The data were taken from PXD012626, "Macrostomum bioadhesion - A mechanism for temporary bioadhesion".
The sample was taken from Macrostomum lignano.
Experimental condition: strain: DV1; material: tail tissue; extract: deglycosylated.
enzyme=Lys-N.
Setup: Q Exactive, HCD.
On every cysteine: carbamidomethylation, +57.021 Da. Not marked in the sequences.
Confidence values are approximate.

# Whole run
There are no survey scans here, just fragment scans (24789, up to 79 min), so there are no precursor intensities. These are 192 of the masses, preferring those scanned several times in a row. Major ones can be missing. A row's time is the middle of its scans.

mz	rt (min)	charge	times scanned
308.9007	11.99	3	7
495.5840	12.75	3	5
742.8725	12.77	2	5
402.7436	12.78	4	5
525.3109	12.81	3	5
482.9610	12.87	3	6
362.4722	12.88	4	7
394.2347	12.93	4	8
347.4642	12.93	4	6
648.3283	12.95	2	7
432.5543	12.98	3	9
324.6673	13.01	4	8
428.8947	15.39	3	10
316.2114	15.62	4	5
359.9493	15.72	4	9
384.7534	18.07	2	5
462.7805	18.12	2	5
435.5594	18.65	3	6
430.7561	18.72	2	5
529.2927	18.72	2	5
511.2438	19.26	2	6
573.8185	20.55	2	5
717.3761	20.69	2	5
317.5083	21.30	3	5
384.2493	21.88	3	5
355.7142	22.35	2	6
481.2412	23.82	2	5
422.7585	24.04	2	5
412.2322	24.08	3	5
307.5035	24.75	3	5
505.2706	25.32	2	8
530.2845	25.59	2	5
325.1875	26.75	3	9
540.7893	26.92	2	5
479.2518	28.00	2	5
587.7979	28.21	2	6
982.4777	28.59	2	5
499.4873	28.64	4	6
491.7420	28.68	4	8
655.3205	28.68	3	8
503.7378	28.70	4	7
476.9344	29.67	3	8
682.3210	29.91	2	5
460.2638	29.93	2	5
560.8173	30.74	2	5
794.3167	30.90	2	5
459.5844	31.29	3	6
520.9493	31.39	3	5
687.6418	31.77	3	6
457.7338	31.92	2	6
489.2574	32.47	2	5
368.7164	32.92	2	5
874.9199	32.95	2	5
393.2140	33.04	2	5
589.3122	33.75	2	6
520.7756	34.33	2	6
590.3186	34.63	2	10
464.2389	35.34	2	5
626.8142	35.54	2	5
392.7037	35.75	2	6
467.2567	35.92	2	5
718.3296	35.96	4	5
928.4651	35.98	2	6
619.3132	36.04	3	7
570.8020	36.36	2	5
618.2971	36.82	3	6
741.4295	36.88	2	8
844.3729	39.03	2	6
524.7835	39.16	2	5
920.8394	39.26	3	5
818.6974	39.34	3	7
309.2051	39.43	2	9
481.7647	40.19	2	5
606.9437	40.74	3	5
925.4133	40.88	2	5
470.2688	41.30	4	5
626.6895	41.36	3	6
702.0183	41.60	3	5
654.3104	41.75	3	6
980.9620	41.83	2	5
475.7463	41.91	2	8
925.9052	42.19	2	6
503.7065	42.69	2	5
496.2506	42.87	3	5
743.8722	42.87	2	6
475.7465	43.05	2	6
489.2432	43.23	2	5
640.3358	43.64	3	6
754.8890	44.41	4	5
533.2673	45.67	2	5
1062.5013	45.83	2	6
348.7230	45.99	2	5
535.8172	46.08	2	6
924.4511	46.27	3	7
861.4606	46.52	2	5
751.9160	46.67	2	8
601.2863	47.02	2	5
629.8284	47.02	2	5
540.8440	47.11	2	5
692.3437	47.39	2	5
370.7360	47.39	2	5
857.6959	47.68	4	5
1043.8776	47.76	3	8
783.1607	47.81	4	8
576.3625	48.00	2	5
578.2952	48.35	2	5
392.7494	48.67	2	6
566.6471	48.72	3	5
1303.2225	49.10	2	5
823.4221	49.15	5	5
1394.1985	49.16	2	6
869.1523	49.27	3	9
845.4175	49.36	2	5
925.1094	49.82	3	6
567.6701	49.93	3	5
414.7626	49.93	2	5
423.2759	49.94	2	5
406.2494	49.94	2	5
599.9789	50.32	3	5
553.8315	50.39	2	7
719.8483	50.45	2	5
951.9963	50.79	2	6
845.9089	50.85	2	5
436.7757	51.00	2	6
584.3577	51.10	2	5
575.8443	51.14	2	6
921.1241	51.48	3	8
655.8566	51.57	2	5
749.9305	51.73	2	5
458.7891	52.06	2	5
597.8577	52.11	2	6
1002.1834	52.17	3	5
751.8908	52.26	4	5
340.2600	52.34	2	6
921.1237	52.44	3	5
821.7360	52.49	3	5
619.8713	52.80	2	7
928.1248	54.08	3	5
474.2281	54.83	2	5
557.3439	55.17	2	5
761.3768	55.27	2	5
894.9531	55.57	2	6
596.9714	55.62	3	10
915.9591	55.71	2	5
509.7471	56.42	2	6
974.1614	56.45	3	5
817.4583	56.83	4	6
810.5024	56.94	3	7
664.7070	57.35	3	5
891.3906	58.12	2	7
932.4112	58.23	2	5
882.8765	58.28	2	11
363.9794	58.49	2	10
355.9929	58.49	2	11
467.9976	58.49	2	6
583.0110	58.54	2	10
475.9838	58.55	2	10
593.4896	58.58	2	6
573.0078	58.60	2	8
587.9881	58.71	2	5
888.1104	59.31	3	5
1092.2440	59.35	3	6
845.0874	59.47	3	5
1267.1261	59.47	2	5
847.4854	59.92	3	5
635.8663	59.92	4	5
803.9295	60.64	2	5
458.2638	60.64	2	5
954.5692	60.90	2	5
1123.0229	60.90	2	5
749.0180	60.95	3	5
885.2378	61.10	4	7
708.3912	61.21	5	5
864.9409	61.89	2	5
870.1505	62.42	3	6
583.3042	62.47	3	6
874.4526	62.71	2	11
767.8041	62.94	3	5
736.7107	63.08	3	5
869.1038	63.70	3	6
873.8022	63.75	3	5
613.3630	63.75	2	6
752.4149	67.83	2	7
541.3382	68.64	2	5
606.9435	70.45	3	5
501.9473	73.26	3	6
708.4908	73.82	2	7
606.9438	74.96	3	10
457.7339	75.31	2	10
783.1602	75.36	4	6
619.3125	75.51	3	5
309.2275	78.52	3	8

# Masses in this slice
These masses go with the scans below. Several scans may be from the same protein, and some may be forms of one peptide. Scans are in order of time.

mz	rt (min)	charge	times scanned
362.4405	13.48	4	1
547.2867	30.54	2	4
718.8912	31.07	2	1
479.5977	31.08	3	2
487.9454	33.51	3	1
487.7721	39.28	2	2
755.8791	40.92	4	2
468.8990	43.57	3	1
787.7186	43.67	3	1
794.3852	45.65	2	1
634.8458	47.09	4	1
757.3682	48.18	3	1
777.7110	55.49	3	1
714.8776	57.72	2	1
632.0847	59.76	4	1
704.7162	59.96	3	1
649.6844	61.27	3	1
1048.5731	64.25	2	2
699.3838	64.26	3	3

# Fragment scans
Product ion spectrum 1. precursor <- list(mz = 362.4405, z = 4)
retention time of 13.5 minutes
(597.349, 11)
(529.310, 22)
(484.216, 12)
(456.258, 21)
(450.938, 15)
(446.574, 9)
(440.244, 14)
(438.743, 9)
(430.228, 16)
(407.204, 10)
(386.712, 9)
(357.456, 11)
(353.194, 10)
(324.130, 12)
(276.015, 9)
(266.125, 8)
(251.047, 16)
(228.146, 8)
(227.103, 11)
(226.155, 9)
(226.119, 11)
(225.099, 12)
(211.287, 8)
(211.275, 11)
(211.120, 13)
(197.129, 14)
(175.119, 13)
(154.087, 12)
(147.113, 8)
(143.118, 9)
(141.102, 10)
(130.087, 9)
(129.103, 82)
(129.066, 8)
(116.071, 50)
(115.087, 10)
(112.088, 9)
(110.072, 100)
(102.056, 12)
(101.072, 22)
Top candidate: unidentified

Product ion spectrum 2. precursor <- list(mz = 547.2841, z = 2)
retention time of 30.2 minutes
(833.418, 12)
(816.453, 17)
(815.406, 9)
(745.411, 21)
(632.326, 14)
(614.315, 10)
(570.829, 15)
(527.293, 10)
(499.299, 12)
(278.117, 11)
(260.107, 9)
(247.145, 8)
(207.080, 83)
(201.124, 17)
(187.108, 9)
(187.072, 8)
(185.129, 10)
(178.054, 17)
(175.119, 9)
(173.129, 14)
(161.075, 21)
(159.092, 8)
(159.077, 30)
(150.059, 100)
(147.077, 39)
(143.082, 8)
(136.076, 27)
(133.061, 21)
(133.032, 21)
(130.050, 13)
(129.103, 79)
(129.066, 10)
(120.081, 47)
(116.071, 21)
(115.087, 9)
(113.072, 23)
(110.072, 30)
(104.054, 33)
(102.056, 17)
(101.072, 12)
Top candidate: KTVDTSIAAGM (99%)
Assigned peaks:
m/z 150.06: y1
m/z 207.08: y2
m/z 278.12: y3
m/z 632.33: b6
m/z 745.41: b7
m/z 816.45: b8
m/z 260.11: y3-H2O
m/z 614.32: b6-H2O
m/z 104.05: imm M

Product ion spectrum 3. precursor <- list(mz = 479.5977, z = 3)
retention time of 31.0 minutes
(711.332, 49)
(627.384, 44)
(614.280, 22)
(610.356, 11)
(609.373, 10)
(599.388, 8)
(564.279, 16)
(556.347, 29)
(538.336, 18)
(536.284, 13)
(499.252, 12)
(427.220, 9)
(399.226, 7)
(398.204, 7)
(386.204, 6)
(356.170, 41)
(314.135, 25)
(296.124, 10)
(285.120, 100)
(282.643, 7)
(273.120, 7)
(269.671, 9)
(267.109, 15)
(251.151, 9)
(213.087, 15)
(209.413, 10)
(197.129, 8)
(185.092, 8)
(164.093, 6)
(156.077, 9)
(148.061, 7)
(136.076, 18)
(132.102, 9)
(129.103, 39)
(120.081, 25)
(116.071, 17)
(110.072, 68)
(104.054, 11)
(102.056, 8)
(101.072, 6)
Top candidate: KLINSAVPDTIHE (99%)
Assigned peaks:
m/z 148.06: y1
m/z 285.12: y2
m/z 398.20: y3
m/z 499.25: y4
m/z 614.28: y5
m/z 711.33: y6
m/z 356.17: y6^2+
m/z 556.35: b5
m/z 627.38: b6
m/z 267.11: y2-H2O
m/z 538.34: b5-H2O
m/z 269.67: b5-H2O^2+
m/z 609.37: b6-H2O
m/z 610.36: b6-NH3
m/z 599.39: a6
m/z 185.09: PD-CO internal
m/z 197.13: VP internal
m/z 213.09: PD internal
m/z 251.15: IH internal
m/z 273.12: NSA internal
m/z 296.12: PDT-H2O internal
m/z 314.14: PDT internal
m/z 386.20: INSA internal
m/z 427.22: PDTI internal
m/z 564.28: PDTIH internal
m/z 102.06: imm E
m/z 110.07: imm H

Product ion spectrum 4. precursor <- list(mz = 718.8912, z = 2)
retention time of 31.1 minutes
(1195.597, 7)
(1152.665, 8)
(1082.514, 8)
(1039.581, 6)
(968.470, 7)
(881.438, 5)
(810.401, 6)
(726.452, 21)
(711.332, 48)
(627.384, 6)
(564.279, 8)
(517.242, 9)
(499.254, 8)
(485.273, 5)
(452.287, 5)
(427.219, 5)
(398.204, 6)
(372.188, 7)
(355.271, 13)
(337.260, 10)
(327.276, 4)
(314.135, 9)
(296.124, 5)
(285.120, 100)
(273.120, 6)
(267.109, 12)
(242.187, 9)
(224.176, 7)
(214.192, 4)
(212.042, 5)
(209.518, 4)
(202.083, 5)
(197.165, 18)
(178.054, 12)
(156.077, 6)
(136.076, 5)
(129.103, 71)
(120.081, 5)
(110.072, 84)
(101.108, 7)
The same neutral mass as scan 3, in a different charge state and at about the same time. The peaks in common include that scan's b6, y2, y3, y4 and y6.
Top candidate: KLINSAVPDTIHE (99%)
Assigned peaks:
m/z 285.12: y2
m/z 398.20: y3
m/z 499.25: y4
m/z 711.33: y6
m/z 810.40: y7
m/z 881.44: y8
m/z 968.47: y9
m/z 1082.51: y10
m/z 1195.60: y11
m/z 242.19: b2
m/z 355.27: b3
m/z 627.38: b6
m/z 726.45: b7
m/z 1039.58: b10
m/z 1152.67: b11
m/z 267.11: y2-H2O
m/z 224.18: b2-H2O
m/z 337.26: b3-H2O
m/z 452.29: b4-NH3
m/z 101.11: a1
m/z 214.19: a2
m/z 327.28: a3
m/z 202.08: NS internal
m/z 273.12: NSA internal
m/z 296.12: PDT-H2O internal
m/z 314.14: PDT internal
m/z 372.19: NSAV internal
m/z 427.22: PDTI internal
m/z 564.28: PDTIH internal
m/z 110.07: imm H

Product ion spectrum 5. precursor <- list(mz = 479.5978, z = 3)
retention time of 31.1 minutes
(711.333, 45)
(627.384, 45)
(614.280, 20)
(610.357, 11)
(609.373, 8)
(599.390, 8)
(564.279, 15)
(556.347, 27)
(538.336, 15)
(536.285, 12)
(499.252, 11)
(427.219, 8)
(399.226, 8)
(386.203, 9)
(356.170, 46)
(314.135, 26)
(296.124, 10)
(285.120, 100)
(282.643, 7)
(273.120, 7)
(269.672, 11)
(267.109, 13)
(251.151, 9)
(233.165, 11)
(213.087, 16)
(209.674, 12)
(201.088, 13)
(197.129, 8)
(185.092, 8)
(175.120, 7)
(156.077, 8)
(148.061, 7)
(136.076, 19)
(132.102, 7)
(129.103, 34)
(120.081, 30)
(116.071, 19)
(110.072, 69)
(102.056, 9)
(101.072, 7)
Same precursor as scan 3 and at about the same time. The peaks in common include that scan's b5, b6, y1, y2, y4, y5, y6 and y6^2+.
Top candidate: KLINSAVPDTIHE (99%)
Assigned peaks:
m/z 148.06: y1
m/z 285.12: y2
m/z 499.25: y4
m/z 614.28: y5
m/z 711.33: y6
m/z 356.17: y6^2+
m/z 556.35: b5
m/z 627.38: b6
m/z 267.11: y2-H2O
m/z 538.34: b5-H2O
m/z 269.67: b5-H2O^2+
m/z 609.37: b6-H2O
m/z 610.36: b6-NH3
m/z 599.39: a6
m/z 185.09: PD-CO internal
m/z 197.13: VP internal
m/z 213.09: PD internal
m/z 251.15: IH internal
m/z 273.12: NSA internal
m/z 296.12: PDT-H2O internal
m/z 314.14: PDT internal
m/z 386.20: INSA internal
m/z 427.22: PDTI internal
m/z 564.28: PDTIH internal
m/z 102.06: imm E
m/z 110.07: imm H

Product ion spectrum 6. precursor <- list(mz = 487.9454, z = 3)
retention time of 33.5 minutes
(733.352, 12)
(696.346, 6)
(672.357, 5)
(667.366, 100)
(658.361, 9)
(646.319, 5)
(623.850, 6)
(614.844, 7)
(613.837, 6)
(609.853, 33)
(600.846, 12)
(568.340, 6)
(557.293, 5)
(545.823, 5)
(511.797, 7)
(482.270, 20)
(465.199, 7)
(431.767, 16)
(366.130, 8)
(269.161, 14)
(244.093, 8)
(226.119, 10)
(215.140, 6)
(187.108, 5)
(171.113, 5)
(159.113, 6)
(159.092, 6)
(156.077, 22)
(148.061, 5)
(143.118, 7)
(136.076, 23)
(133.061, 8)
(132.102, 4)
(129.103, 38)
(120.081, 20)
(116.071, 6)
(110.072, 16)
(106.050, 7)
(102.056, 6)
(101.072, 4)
Top candidate: KDQLDRARFILS (90%)
Assigned peaks:
m/z 106.05: y1
m/z 431.77: y7^2+
m/z 545.82: y9^2+
m/z 609.85: y10^2+
m/z 667.37: y11^2+
m/z 600.85: y10-H2O^2+
m/z 658.36: y11-H2O^2+
m/z 226.12: b2-H2O
m/z 557.29: b9-NH3^2+
m/z 613.84: b10-NH3^2+
m/z 482.27: parent-NH3^3+
m/z 244.09: DQ internal
m/z 101.07: imm Q
m/z 120.08: imm F

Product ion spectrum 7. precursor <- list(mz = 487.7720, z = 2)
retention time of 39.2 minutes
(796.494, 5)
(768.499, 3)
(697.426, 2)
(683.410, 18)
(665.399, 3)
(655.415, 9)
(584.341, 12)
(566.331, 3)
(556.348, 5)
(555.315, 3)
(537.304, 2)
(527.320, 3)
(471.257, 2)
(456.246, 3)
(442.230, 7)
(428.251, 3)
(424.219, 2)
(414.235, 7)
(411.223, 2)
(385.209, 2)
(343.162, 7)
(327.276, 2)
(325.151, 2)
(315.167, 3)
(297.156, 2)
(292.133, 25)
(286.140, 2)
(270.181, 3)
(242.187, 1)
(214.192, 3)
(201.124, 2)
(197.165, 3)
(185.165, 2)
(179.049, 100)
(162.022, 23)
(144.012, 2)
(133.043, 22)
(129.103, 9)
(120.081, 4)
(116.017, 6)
Top candidate: KLGDGLVLC (99%)
Assigned peaks:
m/z 179.05: y1
m/z 292.13: y2
m/z 242.19: b2
m/z 414.24: b4
m/z 471.26: b5
m/z 584.34: b6
m/z 683.41: b7
m/z 796.49: b8
m/z 566.33: b6-H2O
m/z 665.40: b7-H2O
m/z 214.19: a2
m/z 556.35: a6
m/z 655.42: a7
m/z 768.50: a8
m/z 270.18: GLV internal
m/z 286.14: LGD internal
m/z 343.16: LGDG internal
m/z 385.21: DGLV internal
m/z 133.04: imm C(cam)

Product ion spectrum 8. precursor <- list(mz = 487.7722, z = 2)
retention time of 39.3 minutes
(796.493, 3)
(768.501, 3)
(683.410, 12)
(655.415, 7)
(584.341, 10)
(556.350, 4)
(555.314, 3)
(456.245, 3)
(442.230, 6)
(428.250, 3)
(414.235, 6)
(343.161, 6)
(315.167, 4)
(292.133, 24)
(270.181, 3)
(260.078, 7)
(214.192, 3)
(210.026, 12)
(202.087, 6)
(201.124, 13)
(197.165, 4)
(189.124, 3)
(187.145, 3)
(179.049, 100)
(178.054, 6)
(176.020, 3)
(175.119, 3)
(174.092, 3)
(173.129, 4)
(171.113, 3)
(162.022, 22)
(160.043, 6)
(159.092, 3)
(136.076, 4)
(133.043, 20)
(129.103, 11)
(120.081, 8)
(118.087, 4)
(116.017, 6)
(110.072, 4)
The same precursor as scan 7 and at about the same time. The peaks in common include scan 7's b4, b6, b7, b8, y1 and y2.
Top candidate: KLGDGLVLC (99%)
Assigned peaks:
m/z 179.05: y1
m/z 292.13: y2
m/z 414.24: b4
m/z 584.34: b6
m/z 683.41: b7
m/z 796.49: b8
m/z 214.19: a2
m/z 556.35: a6
m/z 655.42: a7
m/z 768.50: a8
m/z 171.11: LG internal
m/z 270.18: GLV internal
m/z 343.16: LGDG internal
m/z 133.04: imm C(cam)

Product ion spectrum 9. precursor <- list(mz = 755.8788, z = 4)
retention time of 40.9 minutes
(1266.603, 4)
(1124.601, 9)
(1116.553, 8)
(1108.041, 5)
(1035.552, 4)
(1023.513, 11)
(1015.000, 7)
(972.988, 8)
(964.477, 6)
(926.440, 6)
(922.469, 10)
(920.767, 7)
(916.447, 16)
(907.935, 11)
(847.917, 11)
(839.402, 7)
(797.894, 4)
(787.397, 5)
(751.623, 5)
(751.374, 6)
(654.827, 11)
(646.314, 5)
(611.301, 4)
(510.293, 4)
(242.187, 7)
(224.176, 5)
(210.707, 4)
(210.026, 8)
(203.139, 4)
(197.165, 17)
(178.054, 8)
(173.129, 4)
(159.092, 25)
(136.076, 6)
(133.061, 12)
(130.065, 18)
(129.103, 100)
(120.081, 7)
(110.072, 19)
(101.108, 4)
Top candidate: KISGTGNEWTLHTIGDSERRGYAGWIN via the M+2 peak (90%)
Assigned peaks:
m/z 133.06: y1
m/z 654.83: y11^2+
m/z 847.92: y15^2+
m/z 916.45: y16^2+
m/z 972.99: y17^2+
m/z 1023.51: y18^2+
m/z 1116.55: y19^2+
m/z 1266.60: y22^2+
m/z 926.44: y25^3+
m/z 242.19: b2
m/z 787.40: b8
m/z 646.31: y11-NH3^2+
m/z 839.40: y15-NH3^2+
m/z 907.94: y16-NH3^2+
m/z 964.48: y17-NH3^2+
m/z 1015.00: y18-NH3^2+
m/z 1108.04: y19-NH3^2+
m/z 224.18: b2-H2O
m/z 101.11: a1
m/z 110.07: imm H
m/z 136.08: imm Y
m/z 159.09: imm W

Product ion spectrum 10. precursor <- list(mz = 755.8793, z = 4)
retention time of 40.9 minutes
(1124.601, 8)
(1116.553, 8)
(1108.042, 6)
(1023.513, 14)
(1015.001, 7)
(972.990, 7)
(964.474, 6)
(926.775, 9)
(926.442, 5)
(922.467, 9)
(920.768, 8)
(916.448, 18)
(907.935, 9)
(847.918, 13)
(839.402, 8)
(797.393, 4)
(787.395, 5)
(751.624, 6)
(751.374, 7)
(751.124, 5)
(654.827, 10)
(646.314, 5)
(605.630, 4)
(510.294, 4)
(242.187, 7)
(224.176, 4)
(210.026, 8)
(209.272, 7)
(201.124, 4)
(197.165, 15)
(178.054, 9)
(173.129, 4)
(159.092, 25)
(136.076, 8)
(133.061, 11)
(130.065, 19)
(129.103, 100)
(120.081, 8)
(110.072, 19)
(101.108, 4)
Top candidate: KISGTGNEWTLHTIGDSERRGYAGWIN via the M+2 peak (90%)
Assigned peaks:
m/z 133.06: y1
m/z 654.83: y11^2+
m/z 797.39: y14^2+
m/z 847.92: y15^2+
m/z 916.45: y16^2+
m/z 972.99: y17^2+
m/z 1023.51: y18^2+
m/z 1116.55: y19^2+
m/z 926.44: y25^3+
m/z 242.19: b2
m/z 787.40: b8
m/z 646.31: y11-NH3^2+
m/z 839.40: y15-NH3^2+
m/z 907.94: y16-NH3^2+
m/z 964.47: y17-NH3^2+
m/z 1015.00: y18-NH3^2+
m/z 1108.04: y19-NH3^2+
m/z 224.18: b2-H2O
m/z 101.11: a1
m/z 751.12: parent-NH3^4+
m/z 173.13: IS-CO internal
m/z 201.12: IS internal
m/z 110.07: imm H
m/z 136.08: imm Y
m/z 159.09: imm W
m/z 751.37: parent-NH3^4+ isotope
m/z 751.62: parent-NH3^4+ 2nd isotope
m/z 926.78: y25^3+ isotope

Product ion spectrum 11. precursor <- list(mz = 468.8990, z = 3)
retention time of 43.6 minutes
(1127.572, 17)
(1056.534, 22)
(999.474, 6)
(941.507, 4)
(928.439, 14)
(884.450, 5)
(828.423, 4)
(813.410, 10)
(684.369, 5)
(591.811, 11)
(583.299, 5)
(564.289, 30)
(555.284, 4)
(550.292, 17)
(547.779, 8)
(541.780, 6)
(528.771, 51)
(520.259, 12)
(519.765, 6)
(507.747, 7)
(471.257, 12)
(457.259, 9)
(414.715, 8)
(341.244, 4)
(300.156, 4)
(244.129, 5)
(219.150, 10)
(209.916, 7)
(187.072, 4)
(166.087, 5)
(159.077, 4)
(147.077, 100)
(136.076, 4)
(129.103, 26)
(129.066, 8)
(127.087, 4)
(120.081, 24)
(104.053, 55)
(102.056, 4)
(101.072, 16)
Top candidate: KDELRDALDAMGA (99%)
Assigned peaks:
m/z 147.08: y2
m/z 244.13: b2
m/z 828.42: b7
m/z 414.72: b7^2+
m/z 941.51: b8
m/z 471.26: b8^2+
m/z 1056.53: b9
m/z 528.77: b9^2+
m/z 1127.57: b10
m/z 564.29: b10^2+
m/z 129.07: y2-H2O
m/z 519.77: b9-H2O^2+
m/z 520.26: b9-NH3^2+
m/z 555.28: b10-H2O^2+
m/z 159.08: DA-CO internal
m/z 187.07: DA internal
m/z 300.16: DAL internal
m/z 102.06: imm E
m/z 104.05: imm M

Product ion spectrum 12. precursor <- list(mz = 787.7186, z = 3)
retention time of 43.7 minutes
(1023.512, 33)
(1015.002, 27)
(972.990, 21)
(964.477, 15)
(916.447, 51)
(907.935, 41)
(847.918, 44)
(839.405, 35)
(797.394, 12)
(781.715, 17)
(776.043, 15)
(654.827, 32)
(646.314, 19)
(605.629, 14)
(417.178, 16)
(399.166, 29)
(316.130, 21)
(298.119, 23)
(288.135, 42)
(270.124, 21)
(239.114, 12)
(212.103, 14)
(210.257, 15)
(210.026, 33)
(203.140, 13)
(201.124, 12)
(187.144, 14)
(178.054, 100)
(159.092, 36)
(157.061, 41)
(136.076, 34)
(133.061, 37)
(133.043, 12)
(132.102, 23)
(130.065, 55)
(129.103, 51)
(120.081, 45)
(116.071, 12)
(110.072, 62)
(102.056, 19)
Top candidate: EWTLHTIGDSERRGYAGWIN (90%)
Assigned peaks:
m/z 133.06: y1
m/z 654.83: y11^2+
m/z 797.39: y14^2+
m/z 847.92: y15^2+
m/z 916.45: y16^2+
m/z 972.99: y17^2+
m/z 1023.51: y18^2+
m/z 316.13: b2
m/z 417.18: b3
m/z 646.31: y11-NH3^2+
m/z 839.41: y15-NH3^2+
m/z 907.94: y16-NH3^2+
m/z 964.48: y17-NH3^2+
m/z 1015.00: y18-NH3^2+
m/z 298.12: b2-H2O
m/z 399.17: b3-H2O
m/z 102.06: a1
m/z 288.14: a2
m/z 781.72: parent-H2O^3+
m/z 239.11: HT internal
m/z 110.07: imm H
m/z 136.08: imm Y
m/z 159.09: imm W

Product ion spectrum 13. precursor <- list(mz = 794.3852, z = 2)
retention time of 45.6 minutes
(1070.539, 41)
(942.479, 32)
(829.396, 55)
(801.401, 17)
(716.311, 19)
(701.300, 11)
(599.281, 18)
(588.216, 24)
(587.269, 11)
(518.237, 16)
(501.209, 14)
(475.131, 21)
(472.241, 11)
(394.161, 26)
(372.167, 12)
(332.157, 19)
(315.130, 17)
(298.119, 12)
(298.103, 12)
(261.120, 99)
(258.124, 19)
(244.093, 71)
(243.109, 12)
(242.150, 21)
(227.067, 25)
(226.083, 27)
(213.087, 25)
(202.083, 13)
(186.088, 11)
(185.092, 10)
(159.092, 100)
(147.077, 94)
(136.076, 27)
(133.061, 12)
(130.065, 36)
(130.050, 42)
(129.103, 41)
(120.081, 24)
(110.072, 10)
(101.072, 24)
Top candidate: KIDDDEIIQWANQ (99%)
Assigned peaks:
m/z 147.08: y1
m/z 261.12: y2
m/z 332.16: y3
m/z 518.24: y4
m/z 472.24: b4
m/z 587.27: b5
m/z 716.31: b6
m/z 829.40: b7
m/z 942.48: b8
m/z 1070.54: b9
m/z 130.05: y1-NH3
m/z 243.11: y2-H2O
m/z 244.09: y2-NH3
m/z 315.13: y3-NH3
m/z 501.21: y4-NH3
m/z 801.40: a7
m/z 186.09: AN internal
m/z 242.15: IQ internal
m/z 258.12: WA internal
m/z 372.17: WAN internal
m/z 475.13: DDDE internal
m/z 101.07: imm Q
m/z 159.09: imm W

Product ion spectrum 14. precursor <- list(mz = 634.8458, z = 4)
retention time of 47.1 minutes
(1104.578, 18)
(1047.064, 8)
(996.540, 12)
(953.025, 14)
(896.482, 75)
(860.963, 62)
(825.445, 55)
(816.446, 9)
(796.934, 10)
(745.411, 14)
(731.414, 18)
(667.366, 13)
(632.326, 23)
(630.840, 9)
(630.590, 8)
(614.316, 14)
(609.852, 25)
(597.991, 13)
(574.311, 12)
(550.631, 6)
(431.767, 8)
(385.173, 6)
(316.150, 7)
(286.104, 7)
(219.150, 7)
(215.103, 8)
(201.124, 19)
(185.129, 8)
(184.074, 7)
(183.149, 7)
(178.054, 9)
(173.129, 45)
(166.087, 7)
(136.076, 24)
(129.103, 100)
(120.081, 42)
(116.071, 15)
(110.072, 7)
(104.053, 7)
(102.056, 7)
Compared with scan 6, the neutral mass is about 1074.54 Da heavier. Recurring here: that scan's y7^2+, y10^2+ and y11^2+.
Top candidate: KTVDTSIAAGMKDQLDRARFILS (99%)
Assigned peaks:
m/z 431.77: y7^2+
m/z 609.85: y10^2+
m/z 667.37: y11^2+
m/z 731.41: y12^2+
m/z 796.93: y13^2+
m/z 825.45: y14^2+
m/z 550.63: y14^3+
m/z 860.96: y15^2+
m/z 574.31: y15^3+
m/z 896.48: y16^2+
m/z 597.99: y16^3+
m/z 953.03: y17^2+
m/z 996.54: y18^2+
m/z 1047.06: y19^2+
m/z 1104.58: y20^2+
m/z 632.33: b6
m/z 745.41: b7
m/z 816.45: b8
m/z 201.12: y2-H2O
m/z 614.32: b6-H2O
m/z 630.59: parent-NH3^4+
m/z 185.13: IA internal
m/z 215.10: VD internal
m/z 316.15: TVD internal
m/z 104.05: imm M
m/z 120.08: imm F
m/z 630.84: parent-NH3^4+ isotope

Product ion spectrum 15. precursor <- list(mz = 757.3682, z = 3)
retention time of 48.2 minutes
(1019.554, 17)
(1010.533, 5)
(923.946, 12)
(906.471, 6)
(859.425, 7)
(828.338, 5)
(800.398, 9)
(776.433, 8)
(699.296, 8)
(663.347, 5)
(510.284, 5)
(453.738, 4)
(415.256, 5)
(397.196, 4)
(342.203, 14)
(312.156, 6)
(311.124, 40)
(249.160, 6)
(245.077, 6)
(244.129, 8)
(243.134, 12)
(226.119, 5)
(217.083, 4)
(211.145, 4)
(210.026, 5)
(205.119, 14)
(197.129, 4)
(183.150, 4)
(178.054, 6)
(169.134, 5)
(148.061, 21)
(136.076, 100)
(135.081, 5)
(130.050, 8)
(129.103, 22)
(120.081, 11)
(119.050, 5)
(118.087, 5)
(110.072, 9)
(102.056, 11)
Top candidate: KDPDLSHLLPVDGNTDELYE (90%)
Assigned peaks:
m/z 148.06: y1
m/z 311.12: y2
m/z 244.13: b2
m/z 397.20: b7^2+
m/z 906.47: b8
m/z 453.74: b8^2+
m/z 1019.55: b9
m/z 510.28: b9^2+
m/z 859.43: b16^2+
m/z 923.95: b17^2+
m/z 130.05: y1-H2O
m/z 226.12: b2-H2O
m/z 169.13: PV-CO internal
m/z 183.15: LP-CO internal
m/z 197.13: PV internal
m/z 211.15: LP internal
m/z 217.08: TD internal
m/z 243.13: EL internal
m/z 245.08: DE internal
m/z 312.16: PVD internal
m/z 663.35: PDLSHL internal
m/z 102.06: imm E
m/z 110.07: imm H
m/z 136.08: imm Y

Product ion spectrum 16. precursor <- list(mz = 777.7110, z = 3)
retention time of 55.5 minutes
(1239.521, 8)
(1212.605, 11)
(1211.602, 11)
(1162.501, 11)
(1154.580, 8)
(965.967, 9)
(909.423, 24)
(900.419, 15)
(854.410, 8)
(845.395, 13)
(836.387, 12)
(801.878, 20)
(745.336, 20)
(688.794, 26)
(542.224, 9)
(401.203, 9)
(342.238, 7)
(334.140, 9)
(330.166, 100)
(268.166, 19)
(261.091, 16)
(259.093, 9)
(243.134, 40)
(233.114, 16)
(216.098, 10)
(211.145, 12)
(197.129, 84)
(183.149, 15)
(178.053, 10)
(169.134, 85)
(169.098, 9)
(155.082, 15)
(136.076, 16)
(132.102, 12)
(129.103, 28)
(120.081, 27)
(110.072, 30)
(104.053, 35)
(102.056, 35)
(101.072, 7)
Top candidate: KDDIMDSEAYAHLLSQIAPVD (90%)
Assigned peaks:
m/z 233.11: y2
m/z 330.17: y3
m/z 401.20: y4
m/z 1239.52: b11
m/z 688.79: b12^2+
m/z 745.34: b13^2+
m/z 801.88: b14^2+
m/z 845.40: b15^2+
m/z 909.42: b16^2+
m/z 965.97: b17^2+
m/z 836.39: b15-H2O^2+
m/z 900.42: b16-H2O^2+
m/z 169.10: AP internal
m/z 169.13: PV-CO internal
m/z 197.13: PV internal
m/z 216.10: SQ internal
m/z 268.17: APV internal
m/z 101.07: imm Q
m/z 102.06: imm E
m/z 104.05: imm M
m/z 110.07: imm H
m/z 136.08: imm Y

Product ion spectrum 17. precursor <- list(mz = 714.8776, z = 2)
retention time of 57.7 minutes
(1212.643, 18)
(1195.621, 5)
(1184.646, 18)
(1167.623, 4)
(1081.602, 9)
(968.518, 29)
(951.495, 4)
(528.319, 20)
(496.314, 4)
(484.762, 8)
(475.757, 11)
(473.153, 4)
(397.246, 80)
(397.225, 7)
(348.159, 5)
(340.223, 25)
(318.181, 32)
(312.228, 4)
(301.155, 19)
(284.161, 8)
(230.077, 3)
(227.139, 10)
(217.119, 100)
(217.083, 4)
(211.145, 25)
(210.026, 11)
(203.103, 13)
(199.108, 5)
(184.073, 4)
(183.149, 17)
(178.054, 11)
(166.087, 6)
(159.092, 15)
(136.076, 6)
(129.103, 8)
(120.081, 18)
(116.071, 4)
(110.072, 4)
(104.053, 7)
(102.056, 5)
Top candidate: QLRDLLNDLMPT (80%)
Assigned peaks:
m/z 217.12: y2
m/z 348.16: y3
m/z 968.52: b8
m/z 484.76: b8^2+
m/z 1081.60: b9
m/z 1212.64: b10
m/z 102.06: y1-H2O
m/z 199.11: y2-H2O
m/z 951.50: b8-NH3
m/z 475.76: b8-H2O^2+
m/z 1195.62: b10-NH3
m/z 1184.65: a10
m/z 104.05: imm M

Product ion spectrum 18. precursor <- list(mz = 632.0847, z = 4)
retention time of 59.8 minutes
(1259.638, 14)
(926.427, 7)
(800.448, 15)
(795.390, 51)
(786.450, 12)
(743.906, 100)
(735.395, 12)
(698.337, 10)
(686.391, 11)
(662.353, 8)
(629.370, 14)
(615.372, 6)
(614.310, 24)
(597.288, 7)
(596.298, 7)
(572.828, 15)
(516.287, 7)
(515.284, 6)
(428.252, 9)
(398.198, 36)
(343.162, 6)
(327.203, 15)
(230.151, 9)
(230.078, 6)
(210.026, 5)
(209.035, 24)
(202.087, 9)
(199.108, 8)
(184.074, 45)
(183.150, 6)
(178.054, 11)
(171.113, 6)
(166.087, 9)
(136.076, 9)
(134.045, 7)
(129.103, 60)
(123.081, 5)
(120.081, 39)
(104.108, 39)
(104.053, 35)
Top candidate: KVSGFQLRDLLNDLMPTKTSFD (90%)
Assigned peaks:
m/z 134.05: y1
m/z 597.29: y5
m/z 698.34: y6
m/z 795.39: y7
m/z 398.20: y7^2+
m/z 926.43: y8
m/z 516.29: b9^2+
m/z 572.83: b10^2+
m/z 629.37: b11^2+
m/z 686.39: b12^2+
m/z 743.91: b13^2+
m/z 800.45: b14^2+
m/z 735.40: b13-NH3^2+
m/z 171.11: PT-CO internal
m/z 199.11: PT internal
m/z 230.08: ND internal
m/z 230.15: TK internal
m/z 327.20: PTK internal
m/z 343.16: LND internal
m/z 428.25: PTKT internal
m/z 515.28: PTKTS internal
m/z 662.35: PTKTSF internal
m/z 104.05: imm M
m/z 120.08: imm F

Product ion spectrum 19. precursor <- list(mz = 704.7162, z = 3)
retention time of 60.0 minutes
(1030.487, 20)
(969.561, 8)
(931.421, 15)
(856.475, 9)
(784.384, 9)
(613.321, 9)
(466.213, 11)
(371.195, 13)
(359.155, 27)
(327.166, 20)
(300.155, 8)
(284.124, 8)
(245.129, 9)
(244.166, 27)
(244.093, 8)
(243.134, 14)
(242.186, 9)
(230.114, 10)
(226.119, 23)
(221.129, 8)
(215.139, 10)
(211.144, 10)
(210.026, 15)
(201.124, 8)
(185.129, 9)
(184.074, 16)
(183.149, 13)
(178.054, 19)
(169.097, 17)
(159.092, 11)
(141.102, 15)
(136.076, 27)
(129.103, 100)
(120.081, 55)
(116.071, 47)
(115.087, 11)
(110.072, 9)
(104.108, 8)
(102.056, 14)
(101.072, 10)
Top candidate: KDPSLADGM[Oxidation]VILELADAIKP (90%)
Assigned peaks:
m/z 116.07: y1
m/z 244.17: y2
m/z 856.48: y8
m/z 969.56: y9
m/z 784.38: b8
m/z 931.42: b9
m/z 466.21: b9^2+
m/z 1030.49: b10
m/z 226.12: b2-H2O
m/z 244.09: ADG internal
m/z 300.16: LAD internal
m/z 371.20: LADA internal
m/z 102.06: imm E

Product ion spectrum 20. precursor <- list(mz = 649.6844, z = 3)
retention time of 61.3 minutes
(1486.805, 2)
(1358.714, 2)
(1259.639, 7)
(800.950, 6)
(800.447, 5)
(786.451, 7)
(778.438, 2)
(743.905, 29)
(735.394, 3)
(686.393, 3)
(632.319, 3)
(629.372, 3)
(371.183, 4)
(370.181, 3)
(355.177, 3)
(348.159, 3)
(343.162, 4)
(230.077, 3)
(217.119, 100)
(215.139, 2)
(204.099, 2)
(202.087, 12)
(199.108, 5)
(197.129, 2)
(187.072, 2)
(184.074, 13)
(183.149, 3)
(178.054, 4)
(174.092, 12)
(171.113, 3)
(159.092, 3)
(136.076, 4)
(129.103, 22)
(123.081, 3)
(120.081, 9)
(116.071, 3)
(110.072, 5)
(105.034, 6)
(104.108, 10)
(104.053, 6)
Compared with scan 18, the neutral mass is about 578.28 Da lighter. Recurring here: scan 18's b11^2+, b12^2+, b13^2+ and b14^2+. Shifted by that mass: scan 18's y7 to 217.12 (y2 here).
Top candidate: KVSGFQLRDLLNDLMPT (90%)
Assigned peaks:
m/z 217.12: y2
m/z 348.16: y3
m/z 629.37: b11^2+
m/z 686.39: b12^2+
m/z 1486.81: b13
m/z 743.91: b13^2+
m/z 800.45: b14^2+
m/z 199.11: y2-H2O
m/z 735.39: b13-NH3^2+
m/z 230.08: ND internal
m/z 343.16: LND internal
m/z 104.05: imm M
m/z 120.08: imm F
m/z 800.95: b14^2+ isotope

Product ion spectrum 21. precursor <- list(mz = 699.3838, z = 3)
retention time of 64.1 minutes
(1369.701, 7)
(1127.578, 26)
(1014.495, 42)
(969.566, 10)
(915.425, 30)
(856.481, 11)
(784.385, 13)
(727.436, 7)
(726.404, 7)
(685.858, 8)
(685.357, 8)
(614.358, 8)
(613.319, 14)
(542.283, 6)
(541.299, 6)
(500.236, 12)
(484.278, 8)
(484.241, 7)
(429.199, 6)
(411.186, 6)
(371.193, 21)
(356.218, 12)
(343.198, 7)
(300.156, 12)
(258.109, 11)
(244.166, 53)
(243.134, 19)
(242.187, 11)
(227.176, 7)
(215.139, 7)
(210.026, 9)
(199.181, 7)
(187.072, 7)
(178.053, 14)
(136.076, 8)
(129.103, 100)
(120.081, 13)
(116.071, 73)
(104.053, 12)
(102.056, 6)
Compared with scan 19, the neutral mass is about 16.00 Da lighter. The peaks in common include that scan's b8, y1, y2, y8 and y9. Shifted by that mass: that scan's b9 to 915.43, b10 to 1014.50.
Top candidate: KDPSLADGMVILELADAIKP (99%)
Assigned peaks:
m/z 116.07: y1
m/z 244.17: y2
m/z 614.36: y6
m/z 727.44: y7
m/z 856.48: y8
m/z 969.57: y9
m/z 541.30: b5
m/z 784.39: b8
m/z 915.43: b9
m/z 1014.50: b10
m/z 1127.58: b11
m/z 1369.70: b13
m/z 685.36: b13^2+
m/z 411.19: b4-NH3
m/z 187.07: AD internal
m/z 199.18: IL-CO internal
m/z 215.14: LE-CO internal
m/z 227.18: IL internal
m/z 242.19: IK internal
m/z 243.13: LE internal
m/z 258.11: ADA internal
m/z 300.16: LAD internal
m/z 356.22: ILE internal
m/z 371.19: LADA internal
m/z 429.20: ELAD internal
m/z 484.24: PSLAD internal
m/z 102.06: imm E
m/z 104.05: imm M
m/z 685.86: b13^2+ isotope

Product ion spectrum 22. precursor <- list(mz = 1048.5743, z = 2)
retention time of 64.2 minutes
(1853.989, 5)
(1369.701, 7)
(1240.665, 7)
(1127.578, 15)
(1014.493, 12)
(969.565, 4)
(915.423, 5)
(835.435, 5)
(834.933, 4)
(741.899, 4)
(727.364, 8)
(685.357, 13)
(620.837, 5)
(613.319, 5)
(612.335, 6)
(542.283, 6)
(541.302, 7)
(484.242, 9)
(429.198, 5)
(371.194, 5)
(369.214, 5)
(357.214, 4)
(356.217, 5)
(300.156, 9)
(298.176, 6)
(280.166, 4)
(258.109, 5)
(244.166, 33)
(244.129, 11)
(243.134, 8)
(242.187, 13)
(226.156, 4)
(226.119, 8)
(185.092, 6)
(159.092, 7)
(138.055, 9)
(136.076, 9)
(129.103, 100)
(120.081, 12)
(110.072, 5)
Same neutral mass as scan 21, at another charge and at about the same time. The peaks in common include scan 21's b5, b9, b10, b11, b13, b13^2+, y2 and y9.
Top candidate: KDPSLADGMVILELADAIKP (99%)
Assigned peaks:
m/z 244.17: y2
m/z 969.57: y9
m/z 244.13: b2
m/z 541.30: b5
m/z 612.34: b6
m/z 727.36: b7
m/z 915.42: b9
m/z 1014.49: b10
m/z 1127.58: b11
m/z 1240.67: b12
m/z 620.84: b12^2+
m/z 1369.70: b13
m/z 685.36: b13^2+
m/z 741.90: b14^2+
m/z 834.93: b16^2+
m/z 226.16: y2-H2O
m/z 226.12: b2-H2O
m/z 258.11: ADA internal
m/z 280.17: PSL-H2O internal
m/z 298.18: PSL internal
m/z 300.16: LAD internal
m/z 356.22: ILE internal
m/z 369.21: PSLA internal
m/z 371.19: LADA internal
m/z 429.20: ELAD internal
m/z 484.24: PSLAD internal
m/z 835.44: b16^2+ isotope

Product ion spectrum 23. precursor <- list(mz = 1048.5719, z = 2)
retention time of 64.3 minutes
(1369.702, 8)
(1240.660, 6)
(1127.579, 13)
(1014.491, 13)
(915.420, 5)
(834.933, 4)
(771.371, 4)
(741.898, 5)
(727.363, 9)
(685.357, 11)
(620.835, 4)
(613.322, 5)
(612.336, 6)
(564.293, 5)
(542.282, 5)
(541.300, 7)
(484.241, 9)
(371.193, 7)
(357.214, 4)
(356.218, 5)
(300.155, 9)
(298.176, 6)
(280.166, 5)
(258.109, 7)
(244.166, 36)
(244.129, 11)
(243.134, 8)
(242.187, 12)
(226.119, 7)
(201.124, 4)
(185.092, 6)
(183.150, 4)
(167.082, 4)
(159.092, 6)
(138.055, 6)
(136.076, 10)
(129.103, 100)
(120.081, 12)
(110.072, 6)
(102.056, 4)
Same neutral mass as scan 21, in a different charge state and at about the same time. Shared peaks include scan 21's b5, b9, b10, b11, b13, b13^2+ and y2.
Top candidate: KDPSLADGMVILELADAIKP (99%)
Assigned peaks:
m/z 244.17: y2
m/z 244.13: b2
m/z 541.30: b5
m/z 612.34: b6
m/z 727.36: b7
m/z 915.42: b9
m/z 1014.49: b10
m/z 1127.58: b11
m/z 564.29: b11^2+
m/z 1240.66: b12
m/z 620.84: b12^2+
m/z 1369.70: b13
m/z 685.36: b13^2+
m/z 741.90: b14^2+
m/z 834.93: b16^2+
m/z 226.12: b2-H2O
m/z 258.11: ADA internal
m/z 280.17: PSL-H2O internal
m/z 298.18: PSL internal
m/z 300.16: LAD internal
m/z 356.22: ILE internal
m/z 371.19: LADA internal
m/z 484.24: PSLAD internal
m/z 102.06: imm E

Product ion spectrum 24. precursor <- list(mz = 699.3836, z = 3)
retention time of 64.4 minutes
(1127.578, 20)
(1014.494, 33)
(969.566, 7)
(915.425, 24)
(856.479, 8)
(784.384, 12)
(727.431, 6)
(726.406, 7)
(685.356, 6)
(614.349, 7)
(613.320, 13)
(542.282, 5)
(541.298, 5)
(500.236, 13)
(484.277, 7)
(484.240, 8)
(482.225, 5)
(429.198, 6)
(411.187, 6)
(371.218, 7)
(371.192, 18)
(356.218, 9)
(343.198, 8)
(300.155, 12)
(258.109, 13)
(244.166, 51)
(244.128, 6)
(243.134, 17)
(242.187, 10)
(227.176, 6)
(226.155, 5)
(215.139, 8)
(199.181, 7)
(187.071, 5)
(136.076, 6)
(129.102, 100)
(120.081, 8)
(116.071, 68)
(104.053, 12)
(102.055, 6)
Same neutral mass as scan 23, in a different charge state and at about the same time. Recurring here: scan 23's b2, b5, b9, b10, b11, b13^2+ and y2.
Top candidate: KDPSLADGMVILELADAIKP (99%)
Assigned peaks:
m/z 116.07: y1
m/z 244.17: y2
m/z 614.35: y6
m/z 727.43: y7
m/z 856.48: y8
m/z 969.57: y9
m/z 244.13: b2
m/z 541.30: b5
m/z 784.38: b8
m/z 915.43: b9
m/z 1014.49: b10
m/z 1127.58: b11
m/z 685.36: b13^2+
m/z 226.16: y2-H2O
m/z 411.19: b4-NH3
m/z 187.07: AD internal
m/z 199.18: IL-CO internal
m/z 215.14: LE-CO internal
m/z 227.18: IL internal
m/z 242.19: IK internal
m/z 243.13: LE internal
m/z 258.11: ADA internal
m/z 300.16: LAD internal
m/z 356.22: ILE internal
m/z 371.19: LADA internal
m/z 429.20: ELAD internal
m/z 484.24: PSLAD internal
m/z 102.06: imm E
m/z 104.05: imm M

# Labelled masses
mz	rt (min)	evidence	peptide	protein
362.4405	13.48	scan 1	unknown	-
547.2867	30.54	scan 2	KTVDTSIAAGM	Uncharacterized protein (A0A267FM63)
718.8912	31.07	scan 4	KLINSAVPDTIHE	Uncharacterized protein (A0A267FM63)
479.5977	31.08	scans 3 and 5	KLINSAVPDTIHE	Uncharacterized protein (A0A267FM63)
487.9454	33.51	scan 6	KDQLDRARFILS	Uncharacterized protein (A0A267FM63)
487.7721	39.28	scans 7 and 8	KLGDGLVLC	Uncharacterized protein (A0A267FM63)
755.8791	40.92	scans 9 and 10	KISGTGNEWTLHTIGDSERRGYAGWIN via the M+2 peak	Uncharacterized protein (A0A267FM63)
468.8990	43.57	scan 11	KDELRDALDAMGA	Uncharacterized protein (A0A267FM63)
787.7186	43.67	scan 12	EWTLHTIGDSERRGYAGWIN	Uncharacterized protein (A0A267FM63)
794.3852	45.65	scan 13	KIDDDEIIQWANQ	Uncharacterized protein (A0A267FM63)
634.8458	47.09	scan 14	KTVDTSIAAGMKDQLDRARFILS	Uncharacterized protein (A0A267FM63)
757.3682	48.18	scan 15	KDPDLSHLLPVDGNTDELYE	Uncharacterized protein (A0A267FM63)
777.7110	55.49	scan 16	KDDIMDSEAYAHLLSQIAPVD	a variant or close relative of Uncharacterized protein (A0A267FM63)
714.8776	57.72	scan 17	QLRDLLNDLMPT (uncertain)	Uncharacterized protein (A0A267FM63), if the peptide is right
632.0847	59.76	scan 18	KVSGFQLRDLLNDLMPTKTSFD	Uncharacterized protein (A0A267FM63)
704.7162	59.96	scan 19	KDPSLADGM[Oxidation]VILELADAIKP	Uncharacterized protein (A0A267FM63)
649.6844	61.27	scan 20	KVSGFQLRDLLNDLMPT	Uncharacterized protein (A0A267FM63)
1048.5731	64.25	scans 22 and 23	KDPSLADGMVILELADAIKP	Uncharacterized protein (A0A267FM63)
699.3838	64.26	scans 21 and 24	KDPSLADGMVILELADAIKP	Uncharacterized protein (A0A267FM63)

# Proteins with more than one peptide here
- Scans 2, 3, 4, 5, 6, 7, 8, 9, 10, 11, 12, 13, 14, 15, 16, 18, 19, 20, 21, 22, 23 and 24: 14 peptides of Uncharacterized protein (BOX15_Mlig000734g5, A0A267FM63) or of its close relatives. Scan 17 may belong here too.